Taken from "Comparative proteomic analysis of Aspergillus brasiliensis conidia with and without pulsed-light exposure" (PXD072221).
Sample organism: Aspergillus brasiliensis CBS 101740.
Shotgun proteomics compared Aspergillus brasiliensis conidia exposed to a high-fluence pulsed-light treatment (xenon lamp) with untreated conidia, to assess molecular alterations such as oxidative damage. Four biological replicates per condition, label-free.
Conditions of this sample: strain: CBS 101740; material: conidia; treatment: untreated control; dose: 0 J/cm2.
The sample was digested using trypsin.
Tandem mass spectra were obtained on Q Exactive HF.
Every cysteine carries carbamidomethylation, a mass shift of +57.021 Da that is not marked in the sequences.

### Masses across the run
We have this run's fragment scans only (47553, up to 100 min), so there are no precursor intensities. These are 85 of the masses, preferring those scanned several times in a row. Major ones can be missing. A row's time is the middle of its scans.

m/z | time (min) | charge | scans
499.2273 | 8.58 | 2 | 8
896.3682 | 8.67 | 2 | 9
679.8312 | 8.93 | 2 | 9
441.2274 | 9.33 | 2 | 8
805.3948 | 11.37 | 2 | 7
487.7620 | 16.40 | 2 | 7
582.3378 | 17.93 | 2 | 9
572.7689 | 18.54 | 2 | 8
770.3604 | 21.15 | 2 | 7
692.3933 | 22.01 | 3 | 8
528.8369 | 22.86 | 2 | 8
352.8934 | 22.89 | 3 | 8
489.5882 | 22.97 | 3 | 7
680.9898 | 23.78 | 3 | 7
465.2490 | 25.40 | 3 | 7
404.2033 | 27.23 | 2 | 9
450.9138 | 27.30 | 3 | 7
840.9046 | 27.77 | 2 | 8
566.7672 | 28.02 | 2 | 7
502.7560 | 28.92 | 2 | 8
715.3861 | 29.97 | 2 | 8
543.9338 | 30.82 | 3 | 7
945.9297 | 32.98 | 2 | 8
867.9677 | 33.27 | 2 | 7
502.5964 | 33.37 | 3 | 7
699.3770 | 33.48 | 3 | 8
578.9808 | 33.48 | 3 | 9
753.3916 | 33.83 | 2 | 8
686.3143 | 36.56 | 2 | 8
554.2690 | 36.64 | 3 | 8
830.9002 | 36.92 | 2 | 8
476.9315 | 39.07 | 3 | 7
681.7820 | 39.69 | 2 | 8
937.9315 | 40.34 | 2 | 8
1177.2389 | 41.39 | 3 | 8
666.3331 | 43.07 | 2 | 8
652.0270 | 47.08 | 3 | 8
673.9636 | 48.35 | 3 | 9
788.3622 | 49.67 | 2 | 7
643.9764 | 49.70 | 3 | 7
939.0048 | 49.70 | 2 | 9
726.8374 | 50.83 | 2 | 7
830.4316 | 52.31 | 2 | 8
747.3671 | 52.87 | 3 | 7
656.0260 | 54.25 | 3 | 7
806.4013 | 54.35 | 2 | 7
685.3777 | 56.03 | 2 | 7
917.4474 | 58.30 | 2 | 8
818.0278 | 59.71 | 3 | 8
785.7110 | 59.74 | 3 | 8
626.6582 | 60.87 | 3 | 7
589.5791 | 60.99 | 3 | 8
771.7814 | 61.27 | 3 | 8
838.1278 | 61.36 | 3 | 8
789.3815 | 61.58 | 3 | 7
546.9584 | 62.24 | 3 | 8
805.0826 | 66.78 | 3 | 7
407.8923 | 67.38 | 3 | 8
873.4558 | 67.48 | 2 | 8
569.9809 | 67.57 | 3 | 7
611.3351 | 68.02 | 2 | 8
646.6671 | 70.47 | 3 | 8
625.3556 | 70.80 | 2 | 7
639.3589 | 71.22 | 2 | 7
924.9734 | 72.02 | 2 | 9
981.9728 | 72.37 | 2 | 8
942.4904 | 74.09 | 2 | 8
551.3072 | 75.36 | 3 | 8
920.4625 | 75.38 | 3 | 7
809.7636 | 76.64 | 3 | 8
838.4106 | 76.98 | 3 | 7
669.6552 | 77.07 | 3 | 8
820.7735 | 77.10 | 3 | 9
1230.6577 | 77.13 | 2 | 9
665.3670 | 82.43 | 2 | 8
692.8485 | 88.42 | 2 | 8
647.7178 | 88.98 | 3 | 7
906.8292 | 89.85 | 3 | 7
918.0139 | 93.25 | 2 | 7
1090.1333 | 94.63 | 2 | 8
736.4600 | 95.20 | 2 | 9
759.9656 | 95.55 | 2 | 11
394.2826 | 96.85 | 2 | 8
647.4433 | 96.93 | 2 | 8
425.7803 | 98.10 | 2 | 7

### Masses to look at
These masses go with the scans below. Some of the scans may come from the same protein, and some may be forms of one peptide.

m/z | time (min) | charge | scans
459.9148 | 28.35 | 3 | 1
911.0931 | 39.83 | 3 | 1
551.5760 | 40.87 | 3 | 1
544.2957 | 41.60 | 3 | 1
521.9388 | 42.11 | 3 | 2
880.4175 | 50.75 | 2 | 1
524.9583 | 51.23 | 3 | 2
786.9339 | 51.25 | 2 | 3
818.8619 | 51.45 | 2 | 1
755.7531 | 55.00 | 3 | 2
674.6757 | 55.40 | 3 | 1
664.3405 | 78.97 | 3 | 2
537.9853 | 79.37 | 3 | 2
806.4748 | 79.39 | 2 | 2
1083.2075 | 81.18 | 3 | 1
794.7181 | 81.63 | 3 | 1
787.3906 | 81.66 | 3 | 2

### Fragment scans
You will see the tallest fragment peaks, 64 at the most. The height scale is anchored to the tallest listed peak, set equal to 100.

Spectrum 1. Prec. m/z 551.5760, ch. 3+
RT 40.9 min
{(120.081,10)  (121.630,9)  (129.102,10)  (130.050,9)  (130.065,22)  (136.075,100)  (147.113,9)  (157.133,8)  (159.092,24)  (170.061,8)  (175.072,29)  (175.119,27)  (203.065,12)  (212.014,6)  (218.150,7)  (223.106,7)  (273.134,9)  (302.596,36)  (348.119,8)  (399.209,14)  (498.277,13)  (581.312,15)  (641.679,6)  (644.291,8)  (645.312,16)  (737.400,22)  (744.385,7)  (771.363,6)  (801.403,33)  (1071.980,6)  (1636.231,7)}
Matched peaks:
mz,ion
175.119,y1
399.209,y3
498.277,y4
645.312,y5
744.385,y6
801.403,y7
644.291,y11²⁺
203.065,b2
581.312,y5-CH4SO
737.400,y7-CH4SO
348.119,b3-H2O
175.072,a2
136.075,imm Y
159.092,imm W
Best hit: DSYADNWGVM(+15.99)VSHR (almost certain)

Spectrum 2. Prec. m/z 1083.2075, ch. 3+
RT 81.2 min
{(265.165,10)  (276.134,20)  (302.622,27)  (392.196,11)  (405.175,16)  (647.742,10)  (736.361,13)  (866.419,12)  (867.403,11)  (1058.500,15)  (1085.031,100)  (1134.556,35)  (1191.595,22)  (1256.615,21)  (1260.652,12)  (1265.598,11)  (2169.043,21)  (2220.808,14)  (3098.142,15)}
Matched peaks:
mz,ion
2169.043,y20
1085.031,y20²⁺
1134.556,y21²⁺
1256.615,y23²⁺
736.361,b6
867.403,b7
276.134,int FQ
392.196,int FMI
405.175,int FQE
Best hit: LAFQEFMIVPNTASSFSEGLRQGAEVYQK (about even)

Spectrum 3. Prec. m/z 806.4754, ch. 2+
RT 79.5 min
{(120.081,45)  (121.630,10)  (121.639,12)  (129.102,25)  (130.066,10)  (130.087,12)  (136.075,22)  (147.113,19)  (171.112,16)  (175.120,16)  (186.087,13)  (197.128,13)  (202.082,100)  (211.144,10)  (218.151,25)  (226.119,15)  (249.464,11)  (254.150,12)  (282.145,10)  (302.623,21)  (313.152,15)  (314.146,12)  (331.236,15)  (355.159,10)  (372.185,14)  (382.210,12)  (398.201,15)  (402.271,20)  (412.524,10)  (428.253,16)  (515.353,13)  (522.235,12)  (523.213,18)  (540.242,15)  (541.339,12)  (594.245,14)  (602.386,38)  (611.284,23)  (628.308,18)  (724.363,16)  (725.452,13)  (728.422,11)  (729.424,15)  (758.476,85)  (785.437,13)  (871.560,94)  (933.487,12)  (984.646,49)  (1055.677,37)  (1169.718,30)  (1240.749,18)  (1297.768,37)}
Matched peaks:
mz,ion
147.113,y1
218.151,y2
331.236,y3
402.271,y4
515.353,y5
602.386,y6
758.476,y8
871.560,y9
984.646,y10
1055.677,y11
1169.718,y12
1240.749,y13
1297.768,y14
202.082,b2
372.185,b4
628.308,b7
129.102,y1-H2O
130.087,y1-NH3
355.159,b4-NH3
540.242,b6-NH3
611.284,b7-NH3
724.363,b8-NH3
171.112,int LG
186.087,int AN
314.146,int GANA
Best hit: SNLGANAILGVSLAIAK (almost certain)

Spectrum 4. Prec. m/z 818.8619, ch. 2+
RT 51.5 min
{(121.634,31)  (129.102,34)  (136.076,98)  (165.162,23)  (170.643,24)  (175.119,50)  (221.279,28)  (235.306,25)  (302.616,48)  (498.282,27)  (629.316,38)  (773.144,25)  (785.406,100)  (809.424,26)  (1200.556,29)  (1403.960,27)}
Against scan 1, the neutral mass is about 16.00 Da lighter. The peaks in common include scan 1's y1 and y4. Shifted by that mass: scan 1's y5 to 629.316, y7 to 785.406.
Matched peaks:
mz,ion
175.119,y1
498.282,y4
629.316,y5
785.406,y7
1200.556,y10
136.076,imm Y
Best hit: DSYADNWGVMVSHR (highly likely)

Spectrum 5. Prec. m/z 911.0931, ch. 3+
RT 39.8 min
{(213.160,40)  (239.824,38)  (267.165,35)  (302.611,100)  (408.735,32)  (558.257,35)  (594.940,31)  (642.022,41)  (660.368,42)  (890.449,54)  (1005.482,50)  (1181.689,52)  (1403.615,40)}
Matched peaks:
mz,ion
660.368,y6
890.449,y8
1005.482,y9
1403.615,y13
213.160,b2
Best hit: IVDEEAVTKNDNPDADDTEAVVSER (about even)

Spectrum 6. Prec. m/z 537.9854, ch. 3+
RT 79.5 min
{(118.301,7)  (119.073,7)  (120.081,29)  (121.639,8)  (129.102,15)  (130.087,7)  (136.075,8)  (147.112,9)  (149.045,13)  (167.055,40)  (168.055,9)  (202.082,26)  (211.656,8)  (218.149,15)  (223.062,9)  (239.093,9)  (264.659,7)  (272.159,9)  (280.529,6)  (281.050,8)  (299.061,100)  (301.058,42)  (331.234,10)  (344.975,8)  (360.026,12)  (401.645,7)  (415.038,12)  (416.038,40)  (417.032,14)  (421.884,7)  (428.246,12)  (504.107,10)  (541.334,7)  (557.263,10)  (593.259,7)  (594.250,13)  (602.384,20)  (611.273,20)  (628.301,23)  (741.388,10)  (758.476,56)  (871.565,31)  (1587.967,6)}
Same neutral mass as scan 3, at another charge and at about the same time. Recurring here: that scan's b2, b7, y1, y2, y3, y6, y8 and y9.
Matched peaks:
mz,ion
147.112,y1
218.149,y2
331.234,y3
602.384,y6
758.476,y8
871.565,y9
202.082,b2
557.263,b6
628.301,b7
741.388,b8
129.102,y1-H2O
130.087,y1-NH3
611.273,b7-NH3
272.159,int SLA
Best hit: SNLGANAILGVSLAIAK (almost certain)

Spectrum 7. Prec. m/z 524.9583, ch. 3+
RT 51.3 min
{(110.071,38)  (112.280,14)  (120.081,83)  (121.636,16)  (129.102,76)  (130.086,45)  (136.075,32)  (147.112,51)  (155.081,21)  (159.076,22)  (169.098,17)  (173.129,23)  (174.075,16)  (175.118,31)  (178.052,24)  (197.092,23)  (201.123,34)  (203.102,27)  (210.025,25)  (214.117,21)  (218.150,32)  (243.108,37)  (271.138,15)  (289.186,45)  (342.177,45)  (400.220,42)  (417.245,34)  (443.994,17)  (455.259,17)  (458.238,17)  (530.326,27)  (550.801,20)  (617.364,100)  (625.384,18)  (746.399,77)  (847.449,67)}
Matched peaks:
mz,ion
147.112,y1
218.150,y2
289.186,y3
417.245,y4
530.326,y5
617.364,y6
746.399,y7
847.449,y8
214.117,b2
342.177,b3
455.259,b4
129.102,y1-H2O
130.086,y1-NH3
201.123,y2-NH3
400.220,y4-NH3
550.801,y11-H2O²⁺
197.092,b2-NH3
159.076,int GT
243.108,int NQ
271.138,int QAA
Best hit: VNQIGTLTESIQAAK (almost certain)

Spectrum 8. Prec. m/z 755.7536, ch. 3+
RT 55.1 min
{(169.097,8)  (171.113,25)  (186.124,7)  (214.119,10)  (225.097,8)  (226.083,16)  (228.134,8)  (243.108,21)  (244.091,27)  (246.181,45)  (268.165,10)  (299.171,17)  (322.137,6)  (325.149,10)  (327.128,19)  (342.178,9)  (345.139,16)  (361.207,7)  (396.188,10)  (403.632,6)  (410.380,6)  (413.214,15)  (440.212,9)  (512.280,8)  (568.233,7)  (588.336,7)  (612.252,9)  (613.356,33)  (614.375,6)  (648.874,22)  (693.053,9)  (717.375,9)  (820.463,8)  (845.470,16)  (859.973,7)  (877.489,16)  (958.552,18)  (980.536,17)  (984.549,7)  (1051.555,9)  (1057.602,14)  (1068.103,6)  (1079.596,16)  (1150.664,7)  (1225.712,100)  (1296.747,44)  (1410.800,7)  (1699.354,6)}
Matched peaks:
mz,ion
246.181,y2
361.207,y3
588.336,y5
717.375,y6
845.470,y7
958.552,y8
1225.712,y11
613.356,y11²⁺
1296.747,y12
648.874,y12²⁺
820.463,y15²⁺
877.489,y16²⁺
171.113,b2
299.171,b3
413.214,b4
512.280,b5
396.188,b4-NH3
1051.555,b20-NH3²⁺
169.097,int AP
186.124,int NV-CO
214.119,int NV
226.083,int NE-H2O
228.134,int VQ
243.108,int QN
244.091,int NE
268.165,int PAV
327.128,int NET-H2O
342.178,int VQN
345.139,int NET
Best hit: AVQNVNETIAPAVIKENLDVK (almost certain)

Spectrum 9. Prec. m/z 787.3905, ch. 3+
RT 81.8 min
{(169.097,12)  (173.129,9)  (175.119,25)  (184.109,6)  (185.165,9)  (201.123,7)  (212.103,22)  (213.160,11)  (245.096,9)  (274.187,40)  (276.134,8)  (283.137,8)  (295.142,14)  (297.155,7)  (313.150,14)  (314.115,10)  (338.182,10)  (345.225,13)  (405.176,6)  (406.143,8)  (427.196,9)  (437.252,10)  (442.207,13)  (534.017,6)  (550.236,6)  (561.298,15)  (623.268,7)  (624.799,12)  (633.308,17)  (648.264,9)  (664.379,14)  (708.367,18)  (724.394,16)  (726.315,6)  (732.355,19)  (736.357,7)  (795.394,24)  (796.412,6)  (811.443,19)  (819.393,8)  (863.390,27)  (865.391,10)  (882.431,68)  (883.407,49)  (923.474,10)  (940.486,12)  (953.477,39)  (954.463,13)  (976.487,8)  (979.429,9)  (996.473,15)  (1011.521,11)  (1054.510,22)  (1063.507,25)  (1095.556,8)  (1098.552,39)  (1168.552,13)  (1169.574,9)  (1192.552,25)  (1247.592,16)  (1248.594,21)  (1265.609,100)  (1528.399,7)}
Matched peaks:
mz,ion
175.119,y1
345.225,y3
561.298,y5
708.367,y6
795.394,y7
882.431,y8
953.477,y9
1054.510,y10
1168.552,y11
1265.609,y12
633.308,y12²⁺
736.357,b6
883.407,b7
996.473,b8
1095.556,b9
1247.592,y12-H2O
1248.594,y12-NH3
624.799,y12-NH3²⁺
865.391,b7-H2O
184.109,int PN-CO
185.165,int IV-CO
212.103,int PN
213.160,int IV
276.134,int FQ
295.142,int PNT-H2O
313.150,int PNT
405.176,int FQE
Best hit: LAFQEFM(+15.99)IVPNTASSFSEGLR (almost certain)

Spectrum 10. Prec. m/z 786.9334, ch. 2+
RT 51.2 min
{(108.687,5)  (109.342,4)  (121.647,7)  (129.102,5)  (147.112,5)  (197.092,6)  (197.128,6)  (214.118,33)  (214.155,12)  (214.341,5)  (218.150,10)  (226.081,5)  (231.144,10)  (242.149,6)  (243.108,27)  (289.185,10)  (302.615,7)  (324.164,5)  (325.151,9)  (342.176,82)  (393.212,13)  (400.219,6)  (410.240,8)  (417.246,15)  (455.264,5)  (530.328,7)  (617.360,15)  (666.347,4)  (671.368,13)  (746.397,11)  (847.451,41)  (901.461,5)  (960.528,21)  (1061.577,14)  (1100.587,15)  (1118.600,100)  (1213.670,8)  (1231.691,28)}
The same neutral mass as scan 7, in a different charge state and at about the same time. Shared peaks include that scan's y1, y2, y3, y4, y5, y6, y7 and y8.
Matched peaks:
mz,ion
147.112,y1
218.150,y2
289.185,y3
417.246,y4
530.328,y5
617.360,y6
746.397,y7
847.451,y8
960.528,y9
1061.577,y10
1118.600,y11
1231.691,y12
214.118,b2
342.176,b3
455.264,b4
129.102,y1-H2O
400.219,y4-NH3
1100.587,y11-H2O
1213.670,y12-H2O
671.368,y13-H2O²⁺
197.092,b2-NH3
324.164,b3-H2O
325.151,b3-NH3
214.155,int QI-CO
242.149,int QI
243.108,int NQ
Best hit: VNQIGTLTESIQAAK (almost certain)

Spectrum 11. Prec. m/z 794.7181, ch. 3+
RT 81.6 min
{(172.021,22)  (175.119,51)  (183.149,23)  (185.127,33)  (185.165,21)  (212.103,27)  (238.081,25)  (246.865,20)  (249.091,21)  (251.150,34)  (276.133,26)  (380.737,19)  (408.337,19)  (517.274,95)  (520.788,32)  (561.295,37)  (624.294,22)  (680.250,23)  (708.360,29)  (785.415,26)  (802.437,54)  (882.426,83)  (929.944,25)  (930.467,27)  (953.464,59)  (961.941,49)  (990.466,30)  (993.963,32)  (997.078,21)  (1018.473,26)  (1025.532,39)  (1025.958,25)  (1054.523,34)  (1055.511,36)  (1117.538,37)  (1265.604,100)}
Against scan 9, this peptide measures about 21.98 Da heavier. Recurring here: that scan's y1, y5, y6, y8, y9, y10 and y12. Moved by the same mass: that scan's b8 to 1018.473, b9 to 1117.538.
Matched peaks:
mz,ion
175.119,y1
561.295,y5
708.360,y6
882.426,y8
953.464,y9
1054.523,y10
1265.604,y12
961.941,y17²⁺
1025.958,y18²⁺
185.127,b2
1018.473,b8
1117.538,b9
624.294,y12-H2O²⁺
929.944,y17-CH4SO²⁺
990.466,a8
212.103,int PN
276.133,int FQ
Best hit: LAFQEFM(+15.99)IVPNTASSFSEGLR + a sodium ion in place of a proton (+21.982 Da) (site open) (highly likely)

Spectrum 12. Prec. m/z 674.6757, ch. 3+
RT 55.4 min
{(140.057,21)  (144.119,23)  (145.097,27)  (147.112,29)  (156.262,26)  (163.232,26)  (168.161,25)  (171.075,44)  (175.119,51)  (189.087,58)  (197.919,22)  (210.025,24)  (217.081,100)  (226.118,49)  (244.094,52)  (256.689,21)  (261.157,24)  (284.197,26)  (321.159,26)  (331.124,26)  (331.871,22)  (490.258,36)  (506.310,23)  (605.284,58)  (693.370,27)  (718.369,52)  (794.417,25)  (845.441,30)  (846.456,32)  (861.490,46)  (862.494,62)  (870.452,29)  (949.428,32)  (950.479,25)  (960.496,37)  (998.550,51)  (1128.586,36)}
Matched peaks:
mz,ion
147.112,y1
261.157,y2
490.258,y5
605.284,y6
718.369,y7
846.456,y8
960.496,y9
244.094,b2
331.124,b3
949.428,b8
Best hit: DQSKVDEFLNKLDGTANK (almost certain)

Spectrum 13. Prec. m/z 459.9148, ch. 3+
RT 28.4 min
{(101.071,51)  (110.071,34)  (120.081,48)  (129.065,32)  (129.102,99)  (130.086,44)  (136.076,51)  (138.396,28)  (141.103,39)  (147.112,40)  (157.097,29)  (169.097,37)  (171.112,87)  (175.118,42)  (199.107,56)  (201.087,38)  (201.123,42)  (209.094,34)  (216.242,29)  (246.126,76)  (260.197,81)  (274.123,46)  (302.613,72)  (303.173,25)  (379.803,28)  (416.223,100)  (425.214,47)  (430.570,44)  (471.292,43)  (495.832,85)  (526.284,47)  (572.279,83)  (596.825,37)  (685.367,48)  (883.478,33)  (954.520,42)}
Matched peaks:
mz,ion
147.112,y1
471.292,y4
883.478,y8
954.520,y9
526.284,y10²⁺
129.065,b2
129.102,y1-H2O
130.086,y1-NH3
101.071,a2
110.071,imm H
120.081,imm F
Best hit: GAPTPAGAFHPLNK (highly likely)

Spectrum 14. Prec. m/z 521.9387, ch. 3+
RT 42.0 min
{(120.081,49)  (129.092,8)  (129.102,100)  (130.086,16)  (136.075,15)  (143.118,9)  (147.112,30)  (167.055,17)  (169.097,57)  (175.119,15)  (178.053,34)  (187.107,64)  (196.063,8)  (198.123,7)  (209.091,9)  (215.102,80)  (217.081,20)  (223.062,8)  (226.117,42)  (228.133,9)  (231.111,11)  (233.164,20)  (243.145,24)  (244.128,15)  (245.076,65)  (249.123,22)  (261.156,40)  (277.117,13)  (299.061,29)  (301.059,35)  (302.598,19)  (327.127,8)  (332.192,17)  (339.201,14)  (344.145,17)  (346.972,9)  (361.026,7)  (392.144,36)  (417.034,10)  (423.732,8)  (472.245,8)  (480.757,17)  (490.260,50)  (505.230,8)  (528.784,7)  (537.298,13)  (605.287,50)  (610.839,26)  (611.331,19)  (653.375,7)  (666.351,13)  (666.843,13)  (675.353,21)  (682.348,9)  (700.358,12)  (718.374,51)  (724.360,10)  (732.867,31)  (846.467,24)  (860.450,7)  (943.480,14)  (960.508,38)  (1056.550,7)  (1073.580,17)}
Against scan 12, this peptide measures about 458.21 Da lighter. Recurring here: scan 12's y1, y2, y5, y6, y7, y8 and y9.
Matched peaks:
mz,ion
147.112,y1
261.156,y2
332.192,y3
490.260,y5
605.287,y6
718.374,y7
846.467,y8
423.732,y8²⁺
960.508,y9
480.757,y9²⁺
1073.580,y10
537.298,y10²⁺
610.839,y11²⁺
675.353,y12²⁺
732.867,y13²⁺
215.102,b2
344.145,b3
129.102,y1-H2O
130.086,y1-NH3
243.145,y2-H2O
244.128,y2-NH3
472.245,y5-H2O
700.358,y7-H2O
943.480,y9-NH3
528.784,y10-NH3²⁺
666.351,y12-H2O²⁺
666.843,y12-NH3²⁺
724.360,y13-NH3²⁺
187.107,a2
217.081,int DE-CO
228.133,int LN
245.076,int DE
249.123,int EF-CO
277.117,int EF
392.144,int DEF
505.230,int DEFL
120.081,imm F
Best hit: VDEFLNKLDGTANK (almost certain)

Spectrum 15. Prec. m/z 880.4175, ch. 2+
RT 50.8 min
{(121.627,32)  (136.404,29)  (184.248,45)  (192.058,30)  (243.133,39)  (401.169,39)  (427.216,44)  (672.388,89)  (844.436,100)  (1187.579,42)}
Matched peaks:
mz,ion
672.388,y6
844.436,y8
1187.579,y11
243.133,b2
401.169,int DEVG
427.216,int DPLT
Best hit: IETDNDEVGDPLTDVK (highly likely)

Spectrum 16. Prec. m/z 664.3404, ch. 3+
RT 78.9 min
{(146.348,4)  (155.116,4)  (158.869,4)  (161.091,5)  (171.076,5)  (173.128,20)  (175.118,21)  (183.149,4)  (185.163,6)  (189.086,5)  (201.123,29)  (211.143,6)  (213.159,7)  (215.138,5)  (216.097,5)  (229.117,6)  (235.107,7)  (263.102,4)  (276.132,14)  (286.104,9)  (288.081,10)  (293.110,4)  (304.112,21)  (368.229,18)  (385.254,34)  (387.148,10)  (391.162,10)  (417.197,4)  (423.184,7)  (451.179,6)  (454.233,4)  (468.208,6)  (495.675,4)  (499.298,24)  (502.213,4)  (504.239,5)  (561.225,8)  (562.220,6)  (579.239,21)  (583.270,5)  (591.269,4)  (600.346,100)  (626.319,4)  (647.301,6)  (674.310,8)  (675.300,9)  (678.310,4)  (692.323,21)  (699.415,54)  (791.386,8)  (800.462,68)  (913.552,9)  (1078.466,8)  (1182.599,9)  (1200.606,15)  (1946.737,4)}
Matched peaks:
mz,ion
175.118,y1
385.254,y3
499.298,y4
600.346,y5
699.415,y6
800.462,y7
913.552,y8
1200.606,y11
189.086,b2
304.112,b3
451.179,b4
579.239,b5
692.323,b6
791.386,b7
1078.466,b10
368.229,y3-NH3
1182.599,y11-H2O
171.076,b2-H2O
286.104,b3-H2O
561.225,b5-H2O
562.220,b5-NH3
674.310,b6-H2O
675.300,b6-NH3
161.091,a2
423.184,a4
173.128,int TV-CO
183.149,int PL-CO
185.163,int IV-CO
201.123,int TV
211.143,int PL
213.159,int IV
215.138,int LT
216.097,int TN
229.117,int DL
235.107,int DF-CO
263.102,int DF
276.132,int FQ
288.081,int GDD
387.148,int VGDD
391.162,int DFQ
Best hit: TSDFQIVGDDLTVTNPLR (almost certain)

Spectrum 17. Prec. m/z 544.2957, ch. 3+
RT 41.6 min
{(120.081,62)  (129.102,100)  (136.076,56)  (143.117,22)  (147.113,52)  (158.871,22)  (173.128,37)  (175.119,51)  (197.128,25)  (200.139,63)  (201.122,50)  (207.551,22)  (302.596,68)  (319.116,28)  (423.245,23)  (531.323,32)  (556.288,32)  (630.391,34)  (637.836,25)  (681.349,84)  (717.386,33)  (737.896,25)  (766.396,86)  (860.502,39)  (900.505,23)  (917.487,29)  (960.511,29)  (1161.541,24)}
Matched peaks:
mz,ion
147.113,y1
717.386,y6
917.487,y8
637.836,y11²⁺
681.349,y12²⁺
737.896,y13²⁺
766.396,y14²⁺
129.102,a2
Best hit: VGISLDETVGREEVK (highly likely)

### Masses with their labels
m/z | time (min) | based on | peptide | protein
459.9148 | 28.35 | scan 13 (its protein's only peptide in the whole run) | GAPTPAGAFHPLNK | Phenylalanine--tRNA ligase alpha subunit (A0A1L9UM94) (rests on one peptide)
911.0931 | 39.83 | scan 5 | IVDEEAVTKNDNPDADDTEAVVSER (uncertain) | Chromosome disjunction protein 3 (A0A1L9USP8), if the peptide is right
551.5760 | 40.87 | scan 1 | DSYADNWGVM(+15.99)VSHR | Enolase (A0A1L9UGE4)
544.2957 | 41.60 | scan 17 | VGISLDETVGREEVK | Glycine cleavage system P protein (A0A1L9UYX0)
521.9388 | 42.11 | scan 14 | VDEFLNKLDGTANK | Enolase (A0A1L9UGE4)
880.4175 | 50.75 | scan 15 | IETDNDEVGDPLTDVK | Chromosome disjunction protein 3 (A0A1L9USP8)
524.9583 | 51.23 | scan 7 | VNQIGTLTESIQAAK | Enolase (A0A1L9UGE4)
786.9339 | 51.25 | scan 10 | VNQIGTLTESIQAAK | Enolase (A0A1L9UGE4)
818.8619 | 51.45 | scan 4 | DSYADNWGVMVSHR | Enolase (A0A1L9UGE4)
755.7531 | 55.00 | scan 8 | AVQNVNETIAPAVIKENLDVK | Enolase (A0A1L9UGE4)
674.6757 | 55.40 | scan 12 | DQSKVDEFLNKLDGTANK | Enolase (A0A1L9UGE4)
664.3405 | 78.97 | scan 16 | TSDFQIVGDDLTVTNPLR | Enolase (A0A1L9UGE4)
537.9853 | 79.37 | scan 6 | SNLGANAILGVSLAIAK | Enolase (A0A1L9UGE4)
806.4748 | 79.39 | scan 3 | SNLGANAILGVSLAIAK | Enolase (A0A1L9UGE4)
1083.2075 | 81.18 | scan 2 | LAFQEFMIVPNTASSFSEGLRQGAEVYQK (uncertain) | Enolase (A0A1L9UGE4), if the peptide is right
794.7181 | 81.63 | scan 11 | LAFQEFM(+15.99)IVPNTASSFSEGLR with a sodium ion in place of a proton (+21.982 Da) (unlocalised) | Enolase (A0A1L9UGE4)
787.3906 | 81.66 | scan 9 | LAFQEFM(+15.99)IVPNTASSFSEGLR | Enolase (A0A1L9UGE4)

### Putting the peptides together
- Scans 1, 3, 4, 6, 7, 8, 9, 10, 11, 12, 14 and 16: 8 peptides of Enolase (ASPBRDRAFT_129036, A0A1L9UGE4). These scans cover residues 65-120, 164-184, 314-331 and 348-376 of its 438 residues. Scan 2 may belong here too.